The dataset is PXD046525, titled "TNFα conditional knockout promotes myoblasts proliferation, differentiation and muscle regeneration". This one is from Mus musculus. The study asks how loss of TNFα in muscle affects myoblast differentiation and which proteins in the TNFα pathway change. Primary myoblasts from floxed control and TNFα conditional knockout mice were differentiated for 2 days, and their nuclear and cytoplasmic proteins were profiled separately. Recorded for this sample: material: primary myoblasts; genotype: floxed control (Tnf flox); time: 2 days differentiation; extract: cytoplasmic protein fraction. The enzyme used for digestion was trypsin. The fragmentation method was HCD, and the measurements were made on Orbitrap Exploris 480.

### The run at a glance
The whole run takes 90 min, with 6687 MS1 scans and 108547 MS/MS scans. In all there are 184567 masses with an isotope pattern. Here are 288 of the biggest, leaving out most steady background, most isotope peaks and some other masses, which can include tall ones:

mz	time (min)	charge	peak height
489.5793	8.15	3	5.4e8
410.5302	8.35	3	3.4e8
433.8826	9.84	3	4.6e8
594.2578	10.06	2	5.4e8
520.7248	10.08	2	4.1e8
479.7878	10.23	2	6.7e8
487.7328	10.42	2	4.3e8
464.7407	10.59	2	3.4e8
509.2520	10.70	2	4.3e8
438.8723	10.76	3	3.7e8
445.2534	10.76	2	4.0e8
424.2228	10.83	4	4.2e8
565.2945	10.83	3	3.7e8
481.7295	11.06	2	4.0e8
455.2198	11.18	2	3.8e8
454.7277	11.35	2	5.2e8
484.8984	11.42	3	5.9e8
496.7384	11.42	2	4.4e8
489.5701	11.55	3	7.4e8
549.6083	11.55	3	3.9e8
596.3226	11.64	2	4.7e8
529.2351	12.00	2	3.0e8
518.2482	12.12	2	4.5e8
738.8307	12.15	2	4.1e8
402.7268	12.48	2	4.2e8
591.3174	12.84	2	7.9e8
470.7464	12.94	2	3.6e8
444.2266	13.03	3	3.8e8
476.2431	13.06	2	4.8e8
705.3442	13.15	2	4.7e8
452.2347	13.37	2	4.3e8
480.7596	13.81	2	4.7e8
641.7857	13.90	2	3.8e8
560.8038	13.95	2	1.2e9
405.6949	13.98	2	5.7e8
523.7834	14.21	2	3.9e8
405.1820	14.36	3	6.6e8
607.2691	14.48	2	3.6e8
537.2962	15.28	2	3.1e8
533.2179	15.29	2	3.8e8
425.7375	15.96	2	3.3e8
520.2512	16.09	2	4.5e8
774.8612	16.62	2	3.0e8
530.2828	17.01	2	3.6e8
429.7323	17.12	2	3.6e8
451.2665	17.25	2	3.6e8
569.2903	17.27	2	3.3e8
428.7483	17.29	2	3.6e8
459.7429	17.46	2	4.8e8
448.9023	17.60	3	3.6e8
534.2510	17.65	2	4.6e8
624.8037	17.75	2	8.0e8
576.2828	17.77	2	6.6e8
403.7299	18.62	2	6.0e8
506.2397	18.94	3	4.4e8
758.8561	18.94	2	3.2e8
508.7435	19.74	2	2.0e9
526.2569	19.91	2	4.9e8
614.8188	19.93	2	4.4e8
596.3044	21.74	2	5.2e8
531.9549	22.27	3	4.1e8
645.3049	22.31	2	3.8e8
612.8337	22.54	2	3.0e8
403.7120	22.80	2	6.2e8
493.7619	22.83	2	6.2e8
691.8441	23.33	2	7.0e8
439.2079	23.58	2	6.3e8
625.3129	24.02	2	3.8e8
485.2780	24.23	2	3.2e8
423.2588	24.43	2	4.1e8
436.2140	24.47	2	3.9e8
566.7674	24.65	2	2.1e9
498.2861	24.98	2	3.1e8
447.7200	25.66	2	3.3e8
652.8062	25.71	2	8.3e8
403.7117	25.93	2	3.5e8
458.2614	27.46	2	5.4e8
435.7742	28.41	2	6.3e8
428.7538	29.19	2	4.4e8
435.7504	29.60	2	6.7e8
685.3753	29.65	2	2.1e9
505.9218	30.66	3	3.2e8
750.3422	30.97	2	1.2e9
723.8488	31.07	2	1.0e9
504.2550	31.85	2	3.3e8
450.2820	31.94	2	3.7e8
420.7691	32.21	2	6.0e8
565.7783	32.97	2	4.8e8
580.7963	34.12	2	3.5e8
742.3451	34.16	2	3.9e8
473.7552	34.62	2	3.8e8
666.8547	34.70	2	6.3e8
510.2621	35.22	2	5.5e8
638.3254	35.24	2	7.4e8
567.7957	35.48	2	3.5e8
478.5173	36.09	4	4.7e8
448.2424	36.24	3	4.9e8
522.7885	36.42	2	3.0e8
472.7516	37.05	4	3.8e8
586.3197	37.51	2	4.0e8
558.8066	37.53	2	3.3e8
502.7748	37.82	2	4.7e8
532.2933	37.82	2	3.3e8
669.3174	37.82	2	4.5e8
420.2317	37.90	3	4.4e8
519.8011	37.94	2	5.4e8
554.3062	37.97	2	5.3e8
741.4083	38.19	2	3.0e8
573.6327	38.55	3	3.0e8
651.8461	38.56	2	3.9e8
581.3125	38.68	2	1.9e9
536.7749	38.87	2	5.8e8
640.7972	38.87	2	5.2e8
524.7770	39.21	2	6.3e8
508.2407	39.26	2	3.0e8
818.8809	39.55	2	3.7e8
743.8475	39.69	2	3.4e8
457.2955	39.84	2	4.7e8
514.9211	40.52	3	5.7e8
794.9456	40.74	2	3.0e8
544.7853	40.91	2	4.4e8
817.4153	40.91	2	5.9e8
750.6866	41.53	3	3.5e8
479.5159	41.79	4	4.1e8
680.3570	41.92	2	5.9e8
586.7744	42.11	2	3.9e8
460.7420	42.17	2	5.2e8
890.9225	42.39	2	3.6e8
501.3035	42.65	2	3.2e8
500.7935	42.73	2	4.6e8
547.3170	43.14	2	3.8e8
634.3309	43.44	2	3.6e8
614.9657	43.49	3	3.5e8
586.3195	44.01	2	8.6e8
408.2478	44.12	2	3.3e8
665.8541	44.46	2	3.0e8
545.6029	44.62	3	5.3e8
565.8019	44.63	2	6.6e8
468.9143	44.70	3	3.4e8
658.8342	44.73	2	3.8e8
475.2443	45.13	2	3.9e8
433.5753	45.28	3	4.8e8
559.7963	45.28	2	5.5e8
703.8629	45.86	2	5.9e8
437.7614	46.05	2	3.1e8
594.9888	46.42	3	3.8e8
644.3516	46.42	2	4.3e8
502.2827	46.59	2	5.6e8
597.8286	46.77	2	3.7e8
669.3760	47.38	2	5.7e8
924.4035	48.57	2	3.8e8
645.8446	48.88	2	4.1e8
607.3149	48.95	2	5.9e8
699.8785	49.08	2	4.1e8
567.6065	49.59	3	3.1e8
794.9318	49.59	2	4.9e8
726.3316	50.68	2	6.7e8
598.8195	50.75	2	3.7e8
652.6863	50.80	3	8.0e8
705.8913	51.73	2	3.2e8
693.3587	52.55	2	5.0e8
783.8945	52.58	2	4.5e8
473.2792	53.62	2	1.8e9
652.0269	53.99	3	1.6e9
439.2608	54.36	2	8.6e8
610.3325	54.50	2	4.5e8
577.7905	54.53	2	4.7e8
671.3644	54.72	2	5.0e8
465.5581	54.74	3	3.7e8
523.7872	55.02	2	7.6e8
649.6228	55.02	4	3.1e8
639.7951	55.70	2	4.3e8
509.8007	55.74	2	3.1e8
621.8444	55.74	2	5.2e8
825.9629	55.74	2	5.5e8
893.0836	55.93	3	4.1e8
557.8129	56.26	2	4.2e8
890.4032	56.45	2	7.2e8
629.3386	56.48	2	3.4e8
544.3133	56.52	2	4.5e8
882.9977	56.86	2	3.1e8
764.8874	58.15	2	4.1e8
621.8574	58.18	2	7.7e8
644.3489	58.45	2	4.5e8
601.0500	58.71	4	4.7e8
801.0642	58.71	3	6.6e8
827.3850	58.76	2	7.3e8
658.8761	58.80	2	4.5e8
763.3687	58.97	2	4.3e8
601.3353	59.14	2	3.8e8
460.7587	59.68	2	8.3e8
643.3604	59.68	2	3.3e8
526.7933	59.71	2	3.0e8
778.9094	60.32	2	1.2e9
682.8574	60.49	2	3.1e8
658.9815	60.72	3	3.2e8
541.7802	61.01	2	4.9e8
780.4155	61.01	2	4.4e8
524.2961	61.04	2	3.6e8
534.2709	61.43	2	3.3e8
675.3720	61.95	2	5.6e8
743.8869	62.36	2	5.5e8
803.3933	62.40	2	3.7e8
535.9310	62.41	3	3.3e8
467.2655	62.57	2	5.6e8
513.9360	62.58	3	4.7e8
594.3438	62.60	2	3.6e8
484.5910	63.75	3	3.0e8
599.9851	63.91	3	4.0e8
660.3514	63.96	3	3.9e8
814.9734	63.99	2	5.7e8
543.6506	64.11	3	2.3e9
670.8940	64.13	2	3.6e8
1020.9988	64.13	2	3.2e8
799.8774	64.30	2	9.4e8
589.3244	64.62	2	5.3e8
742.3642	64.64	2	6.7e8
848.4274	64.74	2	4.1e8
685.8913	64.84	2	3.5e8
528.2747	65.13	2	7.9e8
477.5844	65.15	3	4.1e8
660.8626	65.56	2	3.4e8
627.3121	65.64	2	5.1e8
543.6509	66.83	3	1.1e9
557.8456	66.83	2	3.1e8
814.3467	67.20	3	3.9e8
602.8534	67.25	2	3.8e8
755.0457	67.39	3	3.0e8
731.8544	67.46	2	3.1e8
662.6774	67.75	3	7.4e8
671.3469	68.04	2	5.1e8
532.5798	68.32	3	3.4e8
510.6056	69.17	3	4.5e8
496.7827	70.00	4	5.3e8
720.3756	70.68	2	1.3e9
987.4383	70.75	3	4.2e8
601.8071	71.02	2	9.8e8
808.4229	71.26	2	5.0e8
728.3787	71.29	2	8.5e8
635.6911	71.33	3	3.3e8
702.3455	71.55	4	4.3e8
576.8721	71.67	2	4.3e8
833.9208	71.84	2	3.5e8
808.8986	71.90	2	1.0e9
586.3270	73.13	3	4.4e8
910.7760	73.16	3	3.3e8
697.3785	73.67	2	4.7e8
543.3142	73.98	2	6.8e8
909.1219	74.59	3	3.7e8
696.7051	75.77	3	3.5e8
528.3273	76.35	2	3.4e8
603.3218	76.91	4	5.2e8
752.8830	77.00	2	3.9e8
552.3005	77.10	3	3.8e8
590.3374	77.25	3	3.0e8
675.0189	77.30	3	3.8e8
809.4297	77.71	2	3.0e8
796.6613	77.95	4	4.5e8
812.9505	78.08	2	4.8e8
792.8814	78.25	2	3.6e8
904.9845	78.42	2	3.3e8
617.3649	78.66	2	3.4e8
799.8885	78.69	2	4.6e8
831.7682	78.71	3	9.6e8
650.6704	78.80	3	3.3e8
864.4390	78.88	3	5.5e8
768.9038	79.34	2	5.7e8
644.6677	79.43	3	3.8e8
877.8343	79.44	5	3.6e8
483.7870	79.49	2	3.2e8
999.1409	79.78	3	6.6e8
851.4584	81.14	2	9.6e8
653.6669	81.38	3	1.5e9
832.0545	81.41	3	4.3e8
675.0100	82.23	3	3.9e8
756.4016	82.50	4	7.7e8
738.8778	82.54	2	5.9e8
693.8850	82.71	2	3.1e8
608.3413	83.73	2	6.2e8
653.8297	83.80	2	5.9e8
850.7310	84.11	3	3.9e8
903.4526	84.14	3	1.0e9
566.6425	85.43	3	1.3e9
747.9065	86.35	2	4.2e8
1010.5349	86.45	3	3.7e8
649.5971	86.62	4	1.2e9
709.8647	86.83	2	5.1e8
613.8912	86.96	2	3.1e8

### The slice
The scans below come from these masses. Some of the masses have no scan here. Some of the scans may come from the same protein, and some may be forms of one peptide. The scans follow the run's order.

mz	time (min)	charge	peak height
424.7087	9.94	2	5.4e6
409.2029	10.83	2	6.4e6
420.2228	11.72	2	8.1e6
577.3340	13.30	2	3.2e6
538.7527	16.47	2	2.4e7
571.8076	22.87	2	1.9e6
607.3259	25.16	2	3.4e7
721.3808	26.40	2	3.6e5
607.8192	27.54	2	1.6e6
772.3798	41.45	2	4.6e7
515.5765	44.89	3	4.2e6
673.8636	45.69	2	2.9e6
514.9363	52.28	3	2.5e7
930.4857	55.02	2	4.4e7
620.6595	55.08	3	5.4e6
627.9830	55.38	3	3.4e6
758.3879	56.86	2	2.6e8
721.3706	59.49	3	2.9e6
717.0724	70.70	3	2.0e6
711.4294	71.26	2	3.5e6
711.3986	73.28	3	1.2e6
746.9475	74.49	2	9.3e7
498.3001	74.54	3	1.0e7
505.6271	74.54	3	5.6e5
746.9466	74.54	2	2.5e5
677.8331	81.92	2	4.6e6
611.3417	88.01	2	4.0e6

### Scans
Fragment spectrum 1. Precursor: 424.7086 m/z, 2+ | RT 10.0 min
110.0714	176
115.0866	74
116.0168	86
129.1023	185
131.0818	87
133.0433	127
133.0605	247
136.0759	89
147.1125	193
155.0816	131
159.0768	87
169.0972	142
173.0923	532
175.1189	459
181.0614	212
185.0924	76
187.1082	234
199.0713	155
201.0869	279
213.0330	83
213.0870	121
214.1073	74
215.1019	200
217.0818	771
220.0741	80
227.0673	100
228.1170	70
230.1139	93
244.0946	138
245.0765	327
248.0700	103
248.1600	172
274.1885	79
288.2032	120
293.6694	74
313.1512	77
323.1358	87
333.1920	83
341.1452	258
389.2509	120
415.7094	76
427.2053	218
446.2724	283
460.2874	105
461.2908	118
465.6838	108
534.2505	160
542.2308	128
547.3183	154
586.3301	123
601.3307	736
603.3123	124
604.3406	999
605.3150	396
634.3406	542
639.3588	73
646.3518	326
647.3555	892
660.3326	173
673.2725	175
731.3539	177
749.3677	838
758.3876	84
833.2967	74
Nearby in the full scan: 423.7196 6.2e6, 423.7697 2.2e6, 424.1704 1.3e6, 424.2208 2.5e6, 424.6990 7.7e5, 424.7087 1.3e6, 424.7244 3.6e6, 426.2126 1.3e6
Fragment annotation:
* 175.12 = y1+
* 288.20 = y2+
* 389.25 = y3+
* 446.27 = y4+
* 547.32 = y5+
* 604.34 = y6+
* 245.08 = b2+
* 586.33 = y6-H2O+
* 293.67 = y6-H2O++
* 227.07 = b2-H2O+
* 217.08 = a2+
Top hit: DEGTGTLR (very strong, 99%)

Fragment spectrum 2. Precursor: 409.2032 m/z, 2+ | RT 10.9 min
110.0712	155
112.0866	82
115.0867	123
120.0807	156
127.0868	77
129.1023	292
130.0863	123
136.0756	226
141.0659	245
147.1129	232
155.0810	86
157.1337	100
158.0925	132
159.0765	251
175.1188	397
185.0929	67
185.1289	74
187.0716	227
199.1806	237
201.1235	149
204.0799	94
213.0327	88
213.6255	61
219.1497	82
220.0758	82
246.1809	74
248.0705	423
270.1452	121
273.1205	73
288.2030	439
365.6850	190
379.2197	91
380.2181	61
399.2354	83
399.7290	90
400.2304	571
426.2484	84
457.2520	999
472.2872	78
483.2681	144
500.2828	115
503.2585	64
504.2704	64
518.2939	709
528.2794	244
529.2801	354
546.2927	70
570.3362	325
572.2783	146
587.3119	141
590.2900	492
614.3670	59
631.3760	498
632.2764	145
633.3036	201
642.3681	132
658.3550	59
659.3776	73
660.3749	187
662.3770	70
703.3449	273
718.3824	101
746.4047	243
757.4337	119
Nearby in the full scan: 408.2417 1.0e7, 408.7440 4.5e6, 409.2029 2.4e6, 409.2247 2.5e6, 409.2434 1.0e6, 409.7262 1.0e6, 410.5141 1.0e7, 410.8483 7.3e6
Fragment annotation:
* 175.12 = y1+
* 457.25 = y4+
* 570.34 = y5+
* 365.69 = y6++
* 248.07 = b2+
* 158.09 = y1-NH3+
* 220.08 = a2+
* 112.09 = Imm-R-NH3
Top hit: SC(+57.02)LPGQR (strong, 95%)

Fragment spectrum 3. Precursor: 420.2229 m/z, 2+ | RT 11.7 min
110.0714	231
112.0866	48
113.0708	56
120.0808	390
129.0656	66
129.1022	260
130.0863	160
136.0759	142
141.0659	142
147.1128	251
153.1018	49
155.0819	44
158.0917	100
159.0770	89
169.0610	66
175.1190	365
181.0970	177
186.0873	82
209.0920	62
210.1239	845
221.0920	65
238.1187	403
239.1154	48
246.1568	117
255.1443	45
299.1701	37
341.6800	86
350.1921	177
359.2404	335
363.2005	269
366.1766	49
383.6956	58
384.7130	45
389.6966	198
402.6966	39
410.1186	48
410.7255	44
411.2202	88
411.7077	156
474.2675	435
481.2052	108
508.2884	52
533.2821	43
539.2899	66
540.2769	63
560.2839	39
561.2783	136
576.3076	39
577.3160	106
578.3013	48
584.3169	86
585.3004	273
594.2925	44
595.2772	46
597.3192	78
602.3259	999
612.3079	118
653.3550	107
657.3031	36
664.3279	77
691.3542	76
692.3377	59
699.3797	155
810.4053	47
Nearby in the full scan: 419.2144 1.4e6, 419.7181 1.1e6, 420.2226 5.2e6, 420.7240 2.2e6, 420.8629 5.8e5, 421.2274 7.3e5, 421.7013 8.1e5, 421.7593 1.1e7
Fragment annotation:
* 175.12 = y1+
* 246.16 = y2+
* 359.24 = y3+
* 474.27 = y4+
* 602.33 = y5+
* 699.38 = y6+
* 350.19 = y6++
* 141.07 = b2+
* 238.12 = b3+
* 366.18 = b4+
* 481.21 = b5+
* 594.29 = b6+
* 158.09 = y1-NH3+
* 584.32 = y5-H2O+
* 585.30 = y5-NH3+
* 341.68 = y6-NH3++
* 113.07 = a2+
* 210.12 = a3+
* 411.22 = parent-H2O++
* 411.71 = parent-NH3++
* 153.10 = internal T(-18.01)P-CO
* 181.10 = internal T(-18.01)P
* 112.09 = Imm-R-NH3
Top hit: GT(-18.01)PQDLAR (strong, 90%)

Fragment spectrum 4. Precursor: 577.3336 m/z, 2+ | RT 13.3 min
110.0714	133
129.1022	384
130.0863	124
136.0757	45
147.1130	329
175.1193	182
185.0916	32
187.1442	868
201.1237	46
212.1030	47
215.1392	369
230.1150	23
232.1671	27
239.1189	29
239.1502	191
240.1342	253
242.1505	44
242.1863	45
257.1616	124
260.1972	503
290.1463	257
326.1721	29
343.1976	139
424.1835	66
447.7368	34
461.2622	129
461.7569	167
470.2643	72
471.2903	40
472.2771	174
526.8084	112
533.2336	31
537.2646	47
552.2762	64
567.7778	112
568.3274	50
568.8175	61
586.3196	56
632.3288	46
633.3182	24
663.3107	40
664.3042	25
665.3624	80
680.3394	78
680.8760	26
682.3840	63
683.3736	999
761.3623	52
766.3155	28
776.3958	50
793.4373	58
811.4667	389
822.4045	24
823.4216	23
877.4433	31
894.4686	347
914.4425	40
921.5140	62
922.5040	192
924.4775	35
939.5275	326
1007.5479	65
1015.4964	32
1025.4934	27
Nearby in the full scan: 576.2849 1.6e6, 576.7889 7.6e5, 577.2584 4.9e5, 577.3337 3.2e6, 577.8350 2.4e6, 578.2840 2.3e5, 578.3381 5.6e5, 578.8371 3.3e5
Fragment annotation:
* 147.11 = y1+
* 260.20 = y2+
* 472.28 = y4+
* 586.32 = y5+
* 683.37 = y6+
* 811.47 = y7+
* 939.53 = y8+
* 470.26 = y8++
* 526.81 = y9++
* 215.14 = b2+
* 343.20 = b3+
* 471.29 = b4+
* 682.38 = b6+
* 894.47 = b8+
* 447.74 = b8++
* 1007.55 = b9+
* 129.10 = y1-H2O+
* 130.09 = y1-NH3+
* 242.19 = y2-H2O+
* 921.51 = y8-H2O+
* 922.50 = y8-NH3+
* 461.26 = y8-H2O++
* 461.76 = y8-NH3++
* 326.17 = b3-NH3+
* 665.36 = b6-NH3+
* 877.44 = b8-NH3+
* 187.14 = a2+
* 568.33 = parent-H2O++
* 568.82 = parent-NH3++
* 212.10 = internal PN
* 242.15 = internal LQ
* 257.16 = internal QK
* 424.18 = internal PNPD
* 537.26 = internal PNPDL
Top hit: TLQKPNPDLK (very strong, 99%)

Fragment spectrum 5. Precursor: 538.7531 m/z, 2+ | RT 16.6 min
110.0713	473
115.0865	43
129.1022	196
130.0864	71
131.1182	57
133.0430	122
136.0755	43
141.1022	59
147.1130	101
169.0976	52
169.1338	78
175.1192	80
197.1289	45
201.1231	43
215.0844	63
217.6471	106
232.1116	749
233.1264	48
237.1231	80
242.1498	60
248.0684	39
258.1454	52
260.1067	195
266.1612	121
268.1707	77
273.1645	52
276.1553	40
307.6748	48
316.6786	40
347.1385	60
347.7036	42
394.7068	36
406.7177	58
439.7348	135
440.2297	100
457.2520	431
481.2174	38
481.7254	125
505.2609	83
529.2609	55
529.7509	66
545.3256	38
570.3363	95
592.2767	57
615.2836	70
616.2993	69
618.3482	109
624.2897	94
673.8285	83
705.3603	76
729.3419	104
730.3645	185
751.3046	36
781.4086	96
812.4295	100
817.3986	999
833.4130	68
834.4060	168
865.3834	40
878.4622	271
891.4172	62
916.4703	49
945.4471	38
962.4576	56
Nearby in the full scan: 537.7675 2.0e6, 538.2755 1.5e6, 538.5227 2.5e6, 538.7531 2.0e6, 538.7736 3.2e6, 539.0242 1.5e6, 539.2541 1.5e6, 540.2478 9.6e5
Compared with scan 2, this peptide measures about 259.10 Da heavier. Shared peaks include that scan's y1+, y4+ and y5+.
Fragment annotation:
* 175.12 = y1+
* 457.25 = y4+
* 570.34 = y5+
* 730.36 = y6+
* 817.40 = y7+
* 916.47 = y8+
* 260.11 = b2+
* 347.14 = b3+
* 440.23 = y4-NH3+
* 133.04 = a1+
* 232.11 = a2+
* 529.75 = parent-H2O++
* 248.07 = internal SC(+57.02)
Top hit: C(+57.02)VSC(+57.02)LPGQR (very strong, 99%)

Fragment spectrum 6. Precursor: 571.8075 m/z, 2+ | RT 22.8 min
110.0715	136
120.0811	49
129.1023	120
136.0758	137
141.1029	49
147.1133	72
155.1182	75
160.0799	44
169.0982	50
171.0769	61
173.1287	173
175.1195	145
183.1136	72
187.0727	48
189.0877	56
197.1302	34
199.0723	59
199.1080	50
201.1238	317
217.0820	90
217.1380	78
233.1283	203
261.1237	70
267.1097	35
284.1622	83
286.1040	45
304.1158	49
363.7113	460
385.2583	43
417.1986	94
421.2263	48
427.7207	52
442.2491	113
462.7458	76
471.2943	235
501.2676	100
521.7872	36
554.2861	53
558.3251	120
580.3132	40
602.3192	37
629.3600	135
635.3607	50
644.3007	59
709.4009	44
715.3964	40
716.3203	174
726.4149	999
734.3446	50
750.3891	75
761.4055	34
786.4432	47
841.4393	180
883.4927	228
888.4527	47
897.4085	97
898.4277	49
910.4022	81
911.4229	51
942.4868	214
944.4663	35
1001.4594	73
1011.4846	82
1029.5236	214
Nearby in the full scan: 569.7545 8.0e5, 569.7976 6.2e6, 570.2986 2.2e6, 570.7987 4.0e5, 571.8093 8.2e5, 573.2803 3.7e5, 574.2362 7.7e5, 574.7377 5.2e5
Fragment annotation:
* 147.11 = y1+
* 471.29 = y4+
* 558.33 = y5+
* 629.36 = y6+
* 726.41 = y7+
* 363.71 = y7++
* 841.44 = y8+
* 421.23 = y8++
* 942.49 = y9+
* 1029.52 = y10+
* 201.12 = b2+
* 417.20 = b4+
* 129.10 = y1-H2O+
* 462.75 = y9-H2O++
* 183.11 = b2-H2O+
* 284.16 = b3-H2O+
* 173.13 = a2+
* 141.10 = internal PA-CO
* 169.10 = internal PA
* 171.08 = internal ST-H2O
* 189.09 = internal ST
* 199.07 = internal TD-H2O
* 217.08 = internal TD
* 286.10 = internal STD-H2O
* 304.12 = internal STD
* 580.31 = internal PASPNL
Top hit: LSTDPASPNLK (very strong, 99%)

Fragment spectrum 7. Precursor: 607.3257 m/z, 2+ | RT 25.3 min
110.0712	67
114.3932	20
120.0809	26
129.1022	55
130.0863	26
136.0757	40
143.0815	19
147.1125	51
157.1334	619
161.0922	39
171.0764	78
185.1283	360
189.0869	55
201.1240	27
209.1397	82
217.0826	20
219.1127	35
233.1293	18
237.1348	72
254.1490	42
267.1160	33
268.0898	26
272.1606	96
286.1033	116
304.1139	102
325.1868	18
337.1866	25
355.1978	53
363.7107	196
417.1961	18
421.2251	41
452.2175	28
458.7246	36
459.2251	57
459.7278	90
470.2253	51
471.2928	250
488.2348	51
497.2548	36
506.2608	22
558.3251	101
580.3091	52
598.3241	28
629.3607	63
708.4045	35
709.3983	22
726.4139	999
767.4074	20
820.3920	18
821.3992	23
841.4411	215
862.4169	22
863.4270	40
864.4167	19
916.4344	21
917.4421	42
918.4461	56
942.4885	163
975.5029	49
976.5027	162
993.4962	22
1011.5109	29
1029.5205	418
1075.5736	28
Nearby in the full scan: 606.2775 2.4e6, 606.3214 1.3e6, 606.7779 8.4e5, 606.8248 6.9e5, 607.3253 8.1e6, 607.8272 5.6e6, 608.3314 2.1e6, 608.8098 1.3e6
Relative to scan 6, this peptide measures about 71.04 Da heavier. Recurring here: that scan's y5+, y6+, y7+, y7++, y8+, y8++, y9+ and y10+. Shifted by that mass: that scan's b2+ to 272.16 (b3+ here), b4+ to 488.23 (b5+ here).
Fragment annotation:
* 147.11 = y1+
* 471.29 = y4+
* 558.33 = y5+
* 629.36 = y6+
* 726.41 = y7+
* 363.71 = y7++
* 841.44 = y8+
* 421.23 = y8++
* 942.49 = y9+
* 1029.52 = y10+
* 185.13 = b2+
* 272.16 = b3+
* 488.23 = b5+
* 129.10 = y1-H2O+
* 130.09 = y1-NH3+
* 708.40 = y7-H2O+
* 1011.51 = y10-H2O+
* 506.26 = y10-H2O++
* 254.15 = b3-H2O+
* 355.20 = b4-H2O+
* 470.23 = b5-H2O+
* 157.13 = a2+
* 598.32 = parent-H2O++
* 161.09 = internal ST-CO
* 171.08 = internal ST-H2O
* 189.09 = internal ST
* 201.12 = internal LS
* 217.08 = internal TD
* 286.10 = internal STD-H2O
* 304.11 = internal STD
* 325.19 = internal PNL
* 417.20 = internal LSTD
* 580.31 = internal PASPNL
Top hit: ALSTDPASPNLK (very strong, 99%)

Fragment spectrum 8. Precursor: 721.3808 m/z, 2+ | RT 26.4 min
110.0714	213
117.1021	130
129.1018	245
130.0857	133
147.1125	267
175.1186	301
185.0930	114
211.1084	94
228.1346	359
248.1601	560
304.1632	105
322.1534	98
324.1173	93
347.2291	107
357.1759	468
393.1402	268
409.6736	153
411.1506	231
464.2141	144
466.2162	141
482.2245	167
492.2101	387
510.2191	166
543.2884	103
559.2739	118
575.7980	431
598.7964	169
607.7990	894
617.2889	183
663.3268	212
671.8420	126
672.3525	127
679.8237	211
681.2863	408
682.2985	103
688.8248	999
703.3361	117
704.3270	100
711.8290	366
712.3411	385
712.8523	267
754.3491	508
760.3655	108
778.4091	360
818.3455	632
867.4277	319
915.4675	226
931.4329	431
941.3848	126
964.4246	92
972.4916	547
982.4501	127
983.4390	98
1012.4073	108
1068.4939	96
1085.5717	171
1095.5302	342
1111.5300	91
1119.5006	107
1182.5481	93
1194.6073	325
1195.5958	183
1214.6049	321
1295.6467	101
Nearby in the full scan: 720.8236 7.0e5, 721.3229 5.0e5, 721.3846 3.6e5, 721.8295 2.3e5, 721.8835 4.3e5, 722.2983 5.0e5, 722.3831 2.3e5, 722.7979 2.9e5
Fragment annotation:
* 147.11 = y1+
* 248.16 = y2+
* 347.23 = y3+
* 778.41 = y8+
* 915.47 = y9+
* 972.49 = y10+
* 1085.57 = y11+
* 543.29 = y11++
* 1214.60 = y12+
* 671.84 = y13++
* 228.13 = b2+
* 357.18 = b3+
* 982.45 = b10+
* 1095.53 = b11+
* 1194.61 = b12+
* 1295.65 = b13+
* 129.10 = y1-H2O+
* 130.09 = y1-NH3+
* 598.80 = y12-H2O++
* 663.33 = y13-NH3++
* 211.11 = b2-NH3+
* 704.33 = b7-NH3+
* 964.42 = b10-H2O+
* 712.85 = parent-NH3++
* 110.07 = Imm-H
Top hit: VQELGHGCSALVTK (very strong, 99%)

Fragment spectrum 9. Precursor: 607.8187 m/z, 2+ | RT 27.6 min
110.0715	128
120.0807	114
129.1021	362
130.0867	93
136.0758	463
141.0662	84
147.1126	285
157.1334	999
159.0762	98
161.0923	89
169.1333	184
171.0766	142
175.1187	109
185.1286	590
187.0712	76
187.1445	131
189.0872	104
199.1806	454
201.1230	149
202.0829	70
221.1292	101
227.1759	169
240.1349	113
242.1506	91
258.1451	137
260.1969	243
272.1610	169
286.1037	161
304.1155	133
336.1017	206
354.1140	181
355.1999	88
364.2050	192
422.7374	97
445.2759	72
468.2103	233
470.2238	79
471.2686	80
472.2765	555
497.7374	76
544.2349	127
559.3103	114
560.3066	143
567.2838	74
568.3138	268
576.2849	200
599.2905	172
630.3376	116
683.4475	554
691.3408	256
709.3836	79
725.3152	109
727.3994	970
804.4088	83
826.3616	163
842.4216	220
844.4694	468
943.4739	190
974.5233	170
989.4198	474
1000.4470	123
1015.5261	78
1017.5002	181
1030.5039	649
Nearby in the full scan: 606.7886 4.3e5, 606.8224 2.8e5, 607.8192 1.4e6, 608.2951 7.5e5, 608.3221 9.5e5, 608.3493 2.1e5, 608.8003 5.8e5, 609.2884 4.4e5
Relative to scan 7, the neutral mass is about 0.99 Da heavier. The peaks in common include that scan's b2+, b3+ and y1+. Shifted by that mass, divided by the ion's charge: scan 7's y4+ to 472.28, y5+ to 559.31, y7+ to 727.40, y7++ to 364.21, y8+ to 842.42.
Fragment annotation:
* 147.11 = y1+
* 260.20 = y2+
* 472.28 = y4+
* 559.31 = y5+
* 727.40 = y7+
* 364.21 = y7++
* 842.42 = y8+
* 943.47 = y9+
* 1030.50 = y10+
* 185.13 = b2+
* 272.16 = b3+
* 129.10 = y1-H2O+
* 130.09 = y1-NH3+
* 709.38 = y7-H2O+
* 355.20 = b4-H2O+
* 470.22 = b5-H2O+
* 567.28 = b6-H2O+
* 157.13 = a2+
* 141.07 = internal AS-H2O
* 159.08 = internal AS
* 161.09 = internal ST-CO
* 171.08 = internal ST-H2O
* 189.09 = internal ST
* 201.12 = internal LS
* 286.10 = internal STD-H2O
* 304.12 = internal STD
* 468.21 = internal PASPN(+0.98)
Top hit: ALSTDPASPN(+0.98)LK (very strong, 98%)

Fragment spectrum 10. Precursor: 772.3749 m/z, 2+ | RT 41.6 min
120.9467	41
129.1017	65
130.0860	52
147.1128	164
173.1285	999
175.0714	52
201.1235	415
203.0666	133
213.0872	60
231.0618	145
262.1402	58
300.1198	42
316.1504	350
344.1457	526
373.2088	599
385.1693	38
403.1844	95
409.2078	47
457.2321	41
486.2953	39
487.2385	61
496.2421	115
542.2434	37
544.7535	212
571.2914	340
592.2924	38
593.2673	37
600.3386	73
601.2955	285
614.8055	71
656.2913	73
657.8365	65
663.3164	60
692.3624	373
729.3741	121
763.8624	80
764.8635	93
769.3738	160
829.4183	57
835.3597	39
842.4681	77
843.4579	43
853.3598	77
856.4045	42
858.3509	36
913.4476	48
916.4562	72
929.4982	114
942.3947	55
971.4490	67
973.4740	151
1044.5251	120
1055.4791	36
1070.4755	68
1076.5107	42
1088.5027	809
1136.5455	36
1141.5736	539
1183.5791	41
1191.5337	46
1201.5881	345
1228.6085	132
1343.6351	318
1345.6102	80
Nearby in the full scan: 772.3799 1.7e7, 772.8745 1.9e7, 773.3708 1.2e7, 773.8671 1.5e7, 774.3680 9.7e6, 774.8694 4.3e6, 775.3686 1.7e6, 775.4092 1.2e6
Fragment annotation:
* 147.11 = y1+
* 262.14 = y2+
* 409.21 = y3+
* 496.24 = y4+
* 692.36 = y6+
* 829.42 = y7+
* 916.46 = y8+
* 973.47 = y9+
* 487.24 = y9++
* 231.06 = b2+
* 344.15 = b3+
* 457.23 = b4+
* 129.10 = y1-H2O+
* 130.09 = y1-NH3+
* 1183.58 = y11-NH3+
* 592.29 = y11-NH3++
* 835.36 = b8-NH3+
* 203.07 = a2+
* 316.15 = a3+
* 763.86 = parent-NH3++
Top hit: DDILNGSHPVSFDK (very strong, 99%)

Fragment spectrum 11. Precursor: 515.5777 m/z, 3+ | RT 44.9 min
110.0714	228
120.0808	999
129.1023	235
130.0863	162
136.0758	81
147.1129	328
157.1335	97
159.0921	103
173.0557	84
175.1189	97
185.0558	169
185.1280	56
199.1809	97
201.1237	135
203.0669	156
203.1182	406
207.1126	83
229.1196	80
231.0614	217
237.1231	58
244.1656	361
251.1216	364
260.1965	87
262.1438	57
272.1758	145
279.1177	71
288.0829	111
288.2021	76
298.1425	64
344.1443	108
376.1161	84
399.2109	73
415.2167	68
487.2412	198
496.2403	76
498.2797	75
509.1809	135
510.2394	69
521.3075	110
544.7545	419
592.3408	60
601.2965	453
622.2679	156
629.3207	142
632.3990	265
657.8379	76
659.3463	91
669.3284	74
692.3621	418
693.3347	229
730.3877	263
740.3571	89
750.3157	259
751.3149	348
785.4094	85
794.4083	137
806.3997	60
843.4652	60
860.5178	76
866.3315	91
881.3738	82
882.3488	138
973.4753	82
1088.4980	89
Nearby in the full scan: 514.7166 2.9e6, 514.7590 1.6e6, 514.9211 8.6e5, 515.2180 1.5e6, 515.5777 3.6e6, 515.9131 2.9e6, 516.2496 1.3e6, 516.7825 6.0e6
Against scan 10, this peptide measures about 0.98 Da heavier. Recurring here: that scan's b2+, b3+, y1+, y4+, y6+, y9+ and y9++.
Fragment annotation:
* 147.11 = y1+
* 496.24 = y4+
* 692.36 = y6+
* 415.22 = y7++
* 973.48 = y9+
* 487.24 = y9++
* 1088.50 = y10+
* 544.75 = y10++
* 601.30 = y11++
* 657.84 = y12++
* 231.06 = b2+
* 344.14 = b3+
* 129.10 = y1-H2O+
* 130.09 = y1-NH3+
* 203.07 = a2+
* 110.07 = Imm-H
* 120.08 = Imm-F
Top hit: DDILN(+0.98)GSHPVSFDK (very strong, 99%)

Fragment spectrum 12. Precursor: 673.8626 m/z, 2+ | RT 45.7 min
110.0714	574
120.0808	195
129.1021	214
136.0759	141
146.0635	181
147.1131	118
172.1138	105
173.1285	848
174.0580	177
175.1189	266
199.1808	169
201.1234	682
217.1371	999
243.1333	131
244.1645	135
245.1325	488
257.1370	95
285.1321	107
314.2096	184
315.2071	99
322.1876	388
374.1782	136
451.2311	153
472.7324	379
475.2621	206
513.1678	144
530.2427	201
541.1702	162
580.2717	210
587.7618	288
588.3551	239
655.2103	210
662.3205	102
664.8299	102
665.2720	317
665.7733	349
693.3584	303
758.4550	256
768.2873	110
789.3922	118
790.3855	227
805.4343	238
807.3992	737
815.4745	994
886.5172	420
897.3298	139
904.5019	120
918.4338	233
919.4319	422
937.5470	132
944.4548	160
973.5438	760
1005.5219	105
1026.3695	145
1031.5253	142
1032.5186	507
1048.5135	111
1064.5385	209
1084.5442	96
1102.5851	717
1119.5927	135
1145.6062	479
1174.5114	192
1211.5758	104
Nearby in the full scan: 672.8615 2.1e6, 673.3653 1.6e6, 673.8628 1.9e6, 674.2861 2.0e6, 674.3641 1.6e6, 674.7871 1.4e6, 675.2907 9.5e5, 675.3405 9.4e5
Fragment annotation:
* 175.12 = y1+
* 475.26 = y4+
* 588.36 = y5+
* 758.46 = y7+
* 815.47 = y8+
* 886.52 = y9+
* 973.54 = y10+
* 1102.59 = y11+
* 245.13 = b2+
* 374.18 = b3+
* 1084.54 = b11-NH3+
* 217.14 = a2+
Top hit: MLESAGGLIQTAR (very strong, 99%)

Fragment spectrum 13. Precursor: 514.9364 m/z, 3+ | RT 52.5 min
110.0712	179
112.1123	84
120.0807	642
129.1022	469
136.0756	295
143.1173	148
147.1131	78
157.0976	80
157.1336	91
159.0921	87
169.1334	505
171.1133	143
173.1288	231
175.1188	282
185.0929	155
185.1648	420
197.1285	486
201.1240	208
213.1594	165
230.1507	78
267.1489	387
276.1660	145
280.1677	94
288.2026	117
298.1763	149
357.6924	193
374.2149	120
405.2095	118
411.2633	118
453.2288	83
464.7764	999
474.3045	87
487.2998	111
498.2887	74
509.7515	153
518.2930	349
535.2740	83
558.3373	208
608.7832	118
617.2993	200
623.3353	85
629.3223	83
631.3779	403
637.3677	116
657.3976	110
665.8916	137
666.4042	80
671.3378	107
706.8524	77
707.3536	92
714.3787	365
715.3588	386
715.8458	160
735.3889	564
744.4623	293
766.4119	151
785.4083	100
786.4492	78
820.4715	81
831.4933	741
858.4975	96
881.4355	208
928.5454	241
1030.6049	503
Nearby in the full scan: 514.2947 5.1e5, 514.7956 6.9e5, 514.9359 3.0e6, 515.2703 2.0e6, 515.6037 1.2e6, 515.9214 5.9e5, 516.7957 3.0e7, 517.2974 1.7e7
Fragment annotation:
* 175.12 = y1+
* 474.30 = y4+
* 637.37 = y5+
* 766.41 = y6+
* 881.44 = y7+
* 509.75 = y8++
* 617.30 = y10++
* 197.13 = b2+
* 411.26 = b4+
* 608.78 = y10-NH3++
* 112.11 = a1+
* 169.13 = a2+
* 110.07 = Imm-H
* 136.08 = Imm-Y
Top hit: (+26.02)-IGITNHDEYSLVR (weak, 45%)

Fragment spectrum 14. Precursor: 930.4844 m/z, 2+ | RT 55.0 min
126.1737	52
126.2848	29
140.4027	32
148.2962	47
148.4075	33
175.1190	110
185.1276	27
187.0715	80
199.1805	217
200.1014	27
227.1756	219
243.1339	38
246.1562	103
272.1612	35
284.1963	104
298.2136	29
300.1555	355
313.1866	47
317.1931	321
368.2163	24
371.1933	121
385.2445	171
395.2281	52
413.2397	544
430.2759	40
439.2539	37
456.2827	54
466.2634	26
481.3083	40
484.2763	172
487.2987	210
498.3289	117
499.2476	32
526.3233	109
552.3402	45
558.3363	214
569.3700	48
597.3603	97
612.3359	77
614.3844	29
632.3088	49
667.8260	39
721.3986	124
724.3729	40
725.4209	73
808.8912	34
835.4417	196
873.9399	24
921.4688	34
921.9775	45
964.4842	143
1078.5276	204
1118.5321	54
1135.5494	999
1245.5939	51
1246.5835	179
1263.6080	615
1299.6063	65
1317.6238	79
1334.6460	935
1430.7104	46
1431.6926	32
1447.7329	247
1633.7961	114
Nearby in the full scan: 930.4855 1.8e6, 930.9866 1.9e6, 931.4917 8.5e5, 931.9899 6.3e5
Fragment annotation:
* 175.12 = y1+
* 246.16 = y2+
* 317.19 = y3+
* 430.28 = y4+
* 487.30 = y5+
* 558.34 = y6+
* 721.40 = y7+
* 835.44 = y8+
* 964.48 = y9+
* 1078.53 = y10+
* 1135.55 = y11+
* 1263.61 = y12+
* 632.31 = y12++
* 1334.65 = y13+
* 667.83 = y13++
* 1447.73 = y14+
* 724.37 = y14++
* 1633.80 = y16+
* 873.94 = y17++
* 227.18 = b2+
* 284.20 = b3+
* 413.24 = b4+
* 526.32 = b5+
* 597.36 = b6+
* 725.42 = b7+
* 1118.53 = y11-NH3+
* 1245.59 = y12-H2O+
* 1246.58 = y12-NH3+
* 1317.62 = y13-NH3+
* 808.89 = y16-NH3++
* 395.23 = b4-H2O+
* 199.18 = a2+
* 385.24 = a4+
* 498.33 = a5+
* 569.37 = a6+
* 921.98 = parent-NH3++
* 185.13 = internal IA
* 187.07 = internal GE
* 200.10 = internal AQ
* 243.13 = internal EI
* 300.16 = internal LGE
* 313.19 = internal IAQ
* 371.19 = internal GEIA
Top hit: LLGEIAQGNENYAGIAAR (very strong, 99%)

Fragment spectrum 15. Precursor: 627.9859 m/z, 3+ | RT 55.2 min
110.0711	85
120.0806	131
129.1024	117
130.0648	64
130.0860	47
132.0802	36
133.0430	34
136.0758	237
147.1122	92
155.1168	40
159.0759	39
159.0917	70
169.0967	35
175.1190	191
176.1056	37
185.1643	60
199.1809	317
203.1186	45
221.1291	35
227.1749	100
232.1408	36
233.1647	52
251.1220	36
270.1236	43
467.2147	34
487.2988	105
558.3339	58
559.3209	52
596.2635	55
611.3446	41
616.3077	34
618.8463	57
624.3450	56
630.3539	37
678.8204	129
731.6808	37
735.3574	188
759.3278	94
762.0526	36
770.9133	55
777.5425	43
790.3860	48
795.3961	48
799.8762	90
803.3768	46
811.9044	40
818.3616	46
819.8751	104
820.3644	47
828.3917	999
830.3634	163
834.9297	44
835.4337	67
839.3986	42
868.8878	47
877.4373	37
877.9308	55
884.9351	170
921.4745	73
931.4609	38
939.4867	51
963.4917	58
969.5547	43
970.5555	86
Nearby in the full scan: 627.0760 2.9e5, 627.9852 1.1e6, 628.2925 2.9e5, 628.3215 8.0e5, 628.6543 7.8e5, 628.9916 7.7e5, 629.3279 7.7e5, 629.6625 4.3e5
Compared with scan 14, this peptide measures about 21.98 Da heavier. Shared peaks include that scan's b2+, y1+, y5+, y6+ and y8+. Moved by the same mass, divided by the ion's charge: scan 14's y13++ to 678.82, y14++ to 735.36, y17++ to 884.94.
Fragment annotation:
* 175.12 = y1+
* 487.30 = y5+
* 558.33 = y6+
* 835.43 = y8+
* 678.82 = y13++
* 735.36 = y14++
* 799.88 = y15++
* 828.39 = y16++
* 884.94 = y17++
* 227.17 = b2+
* 819.88 = y16-NH3++
* 199.18 = a2+
* 136.08 = Imm-Y
Top hit: LLGEIAQGNENYAGIAAR plus a sodium ion in place of a proton (+21.982 Da), site not determined (strong, 90%)

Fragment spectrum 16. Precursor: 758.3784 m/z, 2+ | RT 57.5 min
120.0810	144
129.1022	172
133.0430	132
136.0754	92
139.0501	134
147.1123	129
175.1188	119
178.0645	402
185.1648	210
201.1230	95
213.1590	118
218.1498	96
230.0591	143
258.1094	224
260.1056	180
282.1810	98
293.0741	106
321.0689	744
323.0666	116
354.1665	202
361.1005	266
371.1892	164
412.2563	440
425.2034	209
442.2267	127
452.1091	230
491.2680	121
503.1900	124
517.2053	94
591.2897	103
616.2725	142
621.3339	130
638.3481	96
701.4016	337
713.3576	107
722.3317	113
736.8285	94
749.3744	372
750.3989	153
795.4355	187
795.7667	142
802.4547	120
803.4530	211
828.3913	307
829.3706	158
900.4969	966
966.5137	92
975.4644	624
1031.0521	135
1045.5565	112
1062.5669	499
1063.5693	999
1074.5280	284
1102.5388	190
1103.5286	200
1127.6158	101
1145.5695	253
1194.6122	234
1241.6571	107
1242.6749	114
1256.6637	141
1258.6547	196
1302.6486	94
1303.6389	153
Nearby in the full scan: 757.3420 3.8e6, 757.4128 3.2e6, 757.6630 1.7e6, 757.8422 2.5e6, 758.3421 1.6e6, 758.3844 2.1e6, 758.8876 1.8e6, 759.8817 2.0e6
Fragment annotation:
* 147.11 = y1+
* 218.15 = y2+
* 412.26 = y4+
* 638.35 = y6+
* 828.39 = y8+
* 1074.53 = y10+
* 1145.57 = y11+
* 1258.65 = y12+
* 258.11 = b2+
* 371.19 = b3+
* 442.23 = b4+
* 975.46 = b9+
* 129.10 = y1-H2O+
* 201.12 = y2-NH3+
* 621.33 = y6-NH3+
* 354.17 = b3-NH3+
* 425.20 = b4-NH3+
* 749.37 = parent-H2O++
* 120.08 = Imm-F
Top hit: QELAVFCSPEPPAK (very strong, 99%)

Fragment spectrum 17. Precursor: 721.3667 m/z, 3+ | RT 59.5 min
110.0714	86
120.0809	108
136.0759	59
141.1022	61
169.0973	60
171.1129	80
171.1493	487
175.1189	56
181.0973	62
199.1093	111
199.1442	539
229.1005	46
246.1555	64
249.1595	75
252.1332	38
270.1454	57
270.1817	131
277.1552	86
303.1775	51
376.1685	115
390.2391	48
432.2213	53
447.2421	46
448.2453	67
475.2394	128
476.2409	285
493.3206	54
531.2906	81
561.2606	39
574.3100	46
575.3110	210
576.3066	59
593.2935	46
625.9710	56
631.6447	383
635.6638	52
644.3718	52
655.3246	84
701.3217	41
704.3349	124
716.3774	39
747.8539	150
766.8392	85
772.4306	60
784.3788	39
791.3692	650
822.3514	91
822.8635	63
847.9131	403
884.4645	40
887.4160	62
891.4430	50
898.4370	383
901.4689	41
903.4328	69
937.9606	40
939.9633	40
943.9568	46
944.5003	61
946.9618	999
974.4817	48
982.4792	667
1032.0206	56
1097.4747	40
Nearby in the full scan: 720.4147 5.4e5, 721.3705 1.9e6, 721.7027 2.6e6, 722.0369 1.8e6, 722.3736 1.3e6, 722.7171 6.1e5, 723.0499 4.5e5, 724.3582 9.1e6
Fragment annotation:
* 175.12 = y1+
* 303.18 = y3+
* 432.22 = y4+
* 531.29 = y5+
* 644.37 = y6+
* 772.43 = y7+
* 704.33 = y12++
* 747.85 = y13++
* 791.37 = y14++
* 847.91 = y15++
* 898.44 = y16++
* 946.96 = y17++
* 631.64 = y17+++
* 982.48 = y18++
* 655.32 = y18+++
* 1032.02 = y19++
* 199.14 = b2+
* 270.18 = b3+
* 937.96 = y17-H2O++
* 171.15 = a2+
* 141.10 = internal AP-CO
* 169.10 = internal AP
* 171.11 = internal VA
* 181.10 = internal PT-H2O
* 199.11 = internal PT
* 252.13 = internal APT-H2O
* 270.15 = internal APT
Top hit: VVAPTISSPVC(+57.02)QEQLVEAGR, carrying a sodium ion in place of a proton (+21.982 Da) at an undetermined site (strong, 90%)

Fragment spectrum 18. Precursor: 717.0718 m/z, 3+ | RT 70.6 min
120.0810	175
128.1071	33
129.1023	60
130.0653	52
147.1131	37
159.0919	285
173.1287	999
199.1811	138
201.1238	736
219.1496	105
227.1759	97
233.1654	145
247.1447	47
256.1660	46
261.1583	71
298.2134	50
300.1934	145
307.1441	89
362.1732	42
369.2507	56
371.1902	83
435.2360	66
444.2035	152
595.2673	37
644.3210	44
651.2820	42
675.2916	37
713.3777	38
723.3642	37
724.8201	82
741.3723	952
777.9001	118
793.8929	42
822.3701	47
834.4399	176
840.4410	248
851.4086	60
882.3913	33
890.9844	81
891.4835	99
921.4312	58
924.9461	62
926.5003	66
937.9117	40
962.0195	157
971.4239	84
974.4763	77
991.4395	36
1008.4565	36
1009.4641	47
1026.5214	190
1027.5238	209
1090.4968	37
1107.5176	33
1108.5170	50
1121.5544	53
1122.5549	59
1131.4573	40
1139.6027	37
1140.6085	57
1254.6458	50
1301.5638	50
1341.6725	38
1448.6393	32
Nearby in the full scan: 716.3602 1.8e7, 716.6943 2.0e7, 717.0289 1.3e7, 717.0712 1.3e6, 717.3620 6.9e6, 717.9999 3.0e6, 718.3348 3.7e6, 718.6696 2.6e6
Fragment annotation:
* 147.11 = y1+
* 713.38 = y14++
* 777.90 = y15++
* 834.44 = y16++
* 890.98 = y17++
* 926.50 = y18++
* 962.02 = y19++
* 227.18 = b2+
* 298.21 = b3+
* 369.25 = b4+
* 129.10 = y1-H2O+
* 201.12 = y2-NH3+
* 199.18 = a2+
* 256.17 = internal LAA
* 891.48 = y17++ iso1
Top hit: LLAALLEDEGGNGRPLLQAAK (strong, 90%)
Probably co-isolated: FIQDSIFGLC(+57.02)PHMTEDNK (3+, m/z 718.00): b2+ 261.16, y8+ 971.42, y9+ 1131.46, y11+ 1301.56, y12+ 1448.64

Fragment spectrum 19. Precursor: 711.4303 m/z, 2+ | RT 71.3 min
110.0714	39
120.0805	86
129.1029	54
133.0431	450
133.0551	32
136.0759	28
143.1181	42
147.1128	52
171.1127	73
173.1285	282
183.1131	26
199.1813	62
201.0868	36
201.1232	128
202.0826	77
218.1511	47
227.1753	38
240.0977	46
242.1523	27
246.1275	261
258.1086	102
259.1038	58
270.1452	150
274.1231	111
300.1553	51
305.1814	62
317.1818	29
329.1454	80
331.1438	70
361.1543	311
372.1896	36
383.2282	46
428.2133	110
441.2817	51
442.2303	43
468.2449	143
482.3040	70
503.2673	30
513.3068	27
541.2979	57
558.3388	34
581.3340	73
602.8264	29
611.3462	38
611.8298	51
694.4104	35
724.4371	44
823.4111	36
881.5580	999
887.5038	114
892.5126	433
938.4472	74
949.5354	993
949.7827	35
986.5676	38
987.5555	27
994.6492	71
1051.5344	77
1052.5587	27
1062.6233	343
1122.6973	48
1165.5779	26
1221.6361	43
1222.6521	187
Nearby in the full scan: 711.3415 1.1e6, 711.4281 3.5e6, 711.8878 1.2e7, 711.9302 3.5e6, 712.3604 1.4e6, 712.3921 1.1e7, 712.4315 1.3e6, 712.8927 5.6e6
Fragment annotation:
* 558.34 = y5+
* 881.56 = y8+
* 441.28 = y8++
* 994.65 = y9+
* 1122.70 = y10+
* 171.11 = b2+
* 300.16 = b3+
* 428.21 = b4+
* 541.30 = b5+
* 143.12 = a2+
* 513.31 = a5+
* 329.15 = internal AEQ
* 442.23 = internal AEQI
* 468.24 = internal EQIP
Top hit: VAEQIPLLVQGVR (weak, 50%)

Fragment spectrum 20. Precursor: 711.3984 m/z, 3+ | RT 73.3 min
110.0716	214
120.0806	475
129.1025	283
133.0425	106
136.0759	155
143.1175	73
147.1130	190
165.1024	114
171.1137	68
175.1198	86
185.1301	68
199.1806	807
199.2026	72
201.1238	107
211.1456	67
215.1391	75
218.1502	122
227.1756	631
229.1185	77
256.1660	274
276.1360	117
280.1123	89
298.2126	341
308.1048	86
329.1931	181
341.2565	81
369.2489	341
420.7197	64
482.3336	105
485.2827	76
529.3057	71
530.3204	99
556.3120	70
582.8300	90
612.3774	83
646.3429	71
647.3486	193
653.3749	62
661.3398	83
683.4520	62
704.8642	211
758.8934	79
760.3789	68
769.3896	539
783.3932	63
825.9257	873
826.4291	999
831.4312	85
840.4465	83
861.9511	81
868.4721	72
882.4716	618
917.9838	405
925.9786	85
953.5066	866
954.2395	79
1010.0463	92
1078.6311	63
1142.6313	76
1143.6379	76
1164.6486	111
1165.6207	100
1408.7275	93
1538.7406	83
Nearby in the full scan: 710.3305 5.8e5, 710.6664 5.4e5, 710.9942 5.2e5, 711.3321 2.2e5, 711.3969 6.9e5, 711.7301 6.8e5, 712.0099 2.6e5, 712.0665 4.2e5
Against scan 18, this peptide measures about 17.02 Da lighter. Shared peaks include that scan's b2+, b3+, b4+ and y1+. Shifted by that mass, divided by the ion's charge: that scan's y14++ to 704.86, y15++ to 769.39, y16++ to 825.93, y17++ to 882.47, y18++ to 917.98.
Fragment annotation:
* 147.11 = y1+
* 218.15 = y2+
* 1164.65 = y12+
* 582.83 = y12++
* 647.35 = y13++
* 1408.73 = y14+
* 704.86 = y14++
* 769.39 = y15++
* 825.93 = y16++
* 882.47 = y17++
* 917.98 = y18++
* 953.51 = y19++
* 1010.05 = y20++
* 227.18 = b2+
* 298.21 = b3+
* 369.25 = b4+
* 482.33 = b5+
* 129.10 = y1-H2O+
* 201.12 = y2-NH3+
* 760.38 = y15-H2O++
* 199.18 = a2+
* 341.26 = a4+
* 185.13 = internal LA
* 211.15 = internal PL
* 256.17 = internal LAA
* 826.43 = y16++ iso1
Top hit: LLAALLEDEGGN(-17.03)GRPLLQAAK (moderate, 65%)

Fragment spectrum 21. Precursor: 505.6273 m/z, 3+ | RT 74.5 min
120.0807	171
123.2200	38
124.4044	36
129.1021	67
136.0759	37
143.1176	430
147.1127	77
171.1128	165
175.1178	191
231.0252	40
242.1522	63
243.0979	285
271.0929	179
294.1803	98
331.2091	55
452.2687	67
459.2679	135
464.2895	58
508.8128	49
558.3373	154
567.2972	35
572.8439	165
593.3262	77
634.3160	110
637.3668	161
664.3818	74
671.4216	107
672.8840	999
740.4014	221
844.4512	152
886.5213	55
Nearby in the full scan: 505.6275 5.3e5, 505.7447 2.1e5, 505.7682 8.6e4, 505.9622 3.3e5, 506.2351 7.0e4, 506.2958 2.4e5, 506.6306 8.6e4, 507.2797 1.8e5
Fragment annotation: -
Top hit: unidentified

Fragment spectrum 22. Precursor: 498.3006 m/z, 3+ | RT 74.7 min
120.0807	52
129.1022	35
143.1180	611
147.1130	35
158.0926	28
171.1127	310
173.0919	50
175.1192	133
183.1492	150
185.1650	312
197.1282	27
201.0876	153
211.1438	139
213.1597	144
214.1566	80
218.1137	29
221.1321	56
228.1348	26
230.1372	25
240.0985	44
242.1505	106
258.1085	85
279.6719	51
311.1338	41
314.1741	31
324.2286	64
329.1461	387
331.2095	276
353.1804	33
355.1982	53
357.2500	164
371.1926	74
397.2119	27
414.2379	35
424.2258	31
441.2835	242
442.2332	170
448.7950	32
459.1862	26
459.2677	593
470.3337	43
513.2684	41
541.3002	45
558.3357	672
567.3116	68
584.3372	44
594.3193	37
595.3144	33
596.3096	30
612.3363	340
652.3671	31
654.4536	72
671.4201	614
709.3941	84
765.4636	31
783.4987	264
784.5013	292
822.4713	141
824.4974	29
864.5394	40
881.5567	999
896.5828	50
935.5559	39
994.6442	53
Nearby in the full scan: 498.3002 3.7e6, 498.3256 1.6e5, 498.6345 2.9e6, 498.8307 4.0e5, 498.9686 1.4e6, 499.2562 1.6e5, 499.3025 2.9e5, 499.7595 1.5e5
Fragment annotation:
* 175.12 = y1+
* 331.21 = y3+
* 459.27 = y4+
* 230.14 = y4++
* 558.34 = y5+
* 279.67 = y5++
* 671.42 = y6+
* 784.50 = y7+
* 881.56 = y8+
* 441.28 = y8++
* 994.64 = y9+
* 171.11 = b2+
* 242.15 = b3+
* 371.19 = b4+
* 612.34 = b6+
* 709.39 = b7+
* 822.47 = b8+
* 935.56 = b9+
* 158.09 = y1-NH3+
* 353.18 = b4-H2O+
* 594.32 = b6-H2O+
* 595.31 = b6-NH3+
* 143.12 = a2+
* 214.16 = a3+
* 584.34 = a6+
* 173.09 = internal AE-CO
* 183.15 = internal IP-CO
* 201.09 = internal AE
* 211.14 = internal IP
* 228.13 = internal VQ
* 240.10 = internal EQ-H2O
* 258.11 = internal EQ
* 311.13 = internal AEQ-H2O
* 324.23 = internal IPL
* 329.15 = internal AEQ
* 442.23 = internal AEQI
Top hit: AVAEQIPLLVQGVR (very strong, 99%)
Probably co-isolated: VLEALLPLK (2+, m/z 498.33): y1+ 147.11, b2+ 213.16, y3+ 357.25, y4+ 470.33, y6+ 654.45, y7+ 783.50, y8+ 896.58

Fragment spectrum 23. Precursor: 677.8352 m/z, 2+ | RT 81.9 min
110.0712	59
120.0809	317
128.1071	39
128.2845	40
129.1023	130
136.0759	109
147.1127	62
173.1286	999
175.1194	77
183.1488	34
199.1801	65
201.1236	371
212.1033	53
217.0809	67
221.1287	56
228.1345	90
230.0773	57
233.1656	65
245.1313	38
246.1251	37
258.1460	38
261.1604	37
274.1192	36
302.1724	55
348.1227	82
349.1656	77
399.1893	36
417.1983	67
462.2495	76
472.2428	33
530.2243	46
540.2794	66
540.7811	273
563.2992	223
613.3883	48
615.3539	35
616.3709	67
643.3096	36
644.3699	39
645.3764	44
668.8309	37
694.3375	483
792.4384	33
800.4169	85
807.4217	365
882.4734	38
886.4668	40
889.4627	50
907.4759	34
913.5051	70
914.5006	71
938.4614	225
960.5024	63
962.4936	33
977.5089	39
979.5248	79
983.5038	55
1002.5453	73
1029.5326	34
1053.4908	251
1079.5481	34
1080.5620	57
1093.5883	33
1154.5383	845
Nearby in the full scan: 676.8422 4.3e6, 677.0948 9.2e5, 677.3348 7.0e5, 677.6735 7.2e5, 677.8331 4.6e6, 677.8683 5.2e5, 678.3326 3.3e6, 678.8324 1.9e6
Fragment annotation:
* 175.12 = y1+
* 349.17 = y3+
* 462.25 = y4+
* 563.30 = y5+
* 694.34 = y6+
* 807.42 = y7+
* 938.46 = y8+
* 1053.49 = y9+
* 1154.54 = y10+
* 201.12 = b2+
* 302.17 = b3+
* 417.20 = b4+
* 399.19 = b4-H2O+
* 530.22 = b5-H2O+
* 643.31 = b6-H2O+
* 173.13 = a2+
* 668.83 = parent-H2O++
* 217.08 = internal TD
* 245.13 = internal ML
* 348.12 = internal TDM
Top hit: TVTDMLMTICAR (strong, 90%)

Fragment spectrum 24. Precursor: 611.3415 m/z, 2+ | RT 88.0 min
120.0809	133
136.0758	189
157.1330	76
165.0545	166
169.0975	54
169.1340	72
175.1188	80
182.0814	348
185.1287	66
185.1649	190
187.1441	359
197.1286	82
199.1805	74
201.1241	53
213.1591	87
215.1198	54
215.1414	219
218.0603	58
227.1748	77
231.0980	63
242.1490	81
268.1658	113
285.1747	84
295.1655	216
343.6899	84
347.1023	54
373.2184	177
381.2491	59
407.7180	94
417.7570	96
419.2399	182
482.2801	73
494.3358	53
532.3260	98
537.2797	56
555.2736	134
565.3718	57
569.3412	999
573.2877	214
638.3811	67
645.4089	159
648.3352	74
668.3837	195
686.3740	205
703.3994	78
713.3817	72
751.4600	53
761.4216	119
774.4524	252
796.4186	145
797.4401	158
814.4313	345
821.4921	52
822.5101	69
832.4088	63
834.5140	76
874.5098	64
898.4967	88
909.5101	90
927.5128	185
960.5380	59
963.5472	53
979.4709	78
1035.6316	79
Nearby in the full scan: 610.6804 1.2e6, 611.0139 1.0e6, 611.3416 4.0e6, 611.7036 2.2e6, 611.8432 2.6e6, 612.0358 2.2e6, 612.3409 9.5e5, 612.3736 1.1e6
Fragment annotation:
* 182.08 = y1+
* 295.17 = y2+
* 215.14 = b2+
* 573.29 = b6+
* 686.37 = b7+
* 814.43 = b8+
* 927.51 = b9+
* 703.40 = y6-NH3+
* 197.13 = b2-H2O+
* 268.17 = b3-H2O+
* 555.27 = b6-H2O+
* 796.42 = b8-H2O+
* 909.51 = b9-H2O+
* 187.14 = a2+
* 136.08 = Imm-Y
Top hit: TLAESALQLLY (very strong, 99%)

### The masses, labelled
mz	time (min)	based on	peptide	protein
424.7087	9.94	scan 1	DEGTGTLR	Tln1
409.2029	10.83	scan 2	SC(+57.02)LPGQR	Tln1
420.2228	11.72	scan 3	GT(-18.01)PQDLAR	Tln1
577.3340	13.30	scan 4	TLQKPNPDLK	Tln1
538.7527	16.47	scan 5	C(+57.02)VSC(+57.02)LPGQR	Tln1
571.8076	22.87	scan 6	LSTDPASPNLK	Tln1
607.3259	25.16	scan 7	ALSTDPASPNLK	Tln1
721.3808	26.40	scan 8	VQELGHGCSALVTK	Tln1
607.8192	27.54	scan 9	ALSTDPASPN(+0.98)LK	Tln1
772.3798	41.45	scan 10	DDILNGSHPVSFDK	Tln1
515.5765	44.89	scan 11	DDILN(+0.98)GSHPVSFDK	Tln1
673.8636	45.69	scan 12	MLESAGGLIQTAR	Tln1
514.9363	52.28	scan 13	(+26.02)-IGITNHDEYSLVR (only a guess)	Tln1, if the peptide is right
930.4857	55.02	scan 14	LLGEIAQGNENYAGIAAR	Tln1
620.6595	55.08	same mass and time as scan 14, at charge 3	LLGEIAQGNENYAGIAAR	Tln1
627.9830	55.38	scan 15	LLGEIAQGNENYAGIAAR with a sodium ion in place of a proton (+21.982 Da); the site is not settled	Tln1
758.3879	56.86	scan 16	QELAVFCSPEPPAK	Tln1
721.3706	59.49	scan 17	VVAPTISSPVC(+57.02)QEQLVEAGR plus a sodium ion in place of a proton (+21.982 Da), site not determined	Tln1
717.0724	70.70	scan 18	LLAALLEDEGGNGRPLLQAAK	Tln1
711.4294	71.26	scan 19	VAEQIPLLVQGVR (only a guess)	Tln1, if the peptide is right
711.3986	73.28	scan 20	LLAALLEDEGGN(-17.03)GRPLLQAAK (uncertain)	Tln1, if the peptide is right
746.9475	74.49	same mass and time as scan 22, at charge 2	AVAEQIPLLVQGVR	Tln1
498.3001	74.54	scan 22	AVAEQIPLLVQGVR	Tln1
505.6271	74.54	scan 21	unknown	-
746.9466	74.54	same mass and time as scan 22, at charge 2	AVAEQIPLLVQGVR	Tln1
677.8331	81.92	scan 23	TVTDMLMTICAR	Tln1
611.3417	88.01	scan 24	TLAESALQLLY	Tln1

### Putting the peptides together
- Scans 1, 2, 3, 4, 5, 6, 7, 8, 9, 10, 11, 12, 14, 15, 16, 17, 18, 22, 23 and 24: 17 peptides of Talin-1 (Tln1, P26039). These scans cover residues 107-118, 139-146, 221-234, 593-613, 722-741, 958-971, 1105-1122, 1199-1207, 1262-1269, 1321-1332, 1606-1618, 1767-1777, 1920-1933, 2155-2168 and 2257-2266 of its 2541 residues. Scans 13, 19 and 20 may belong here too.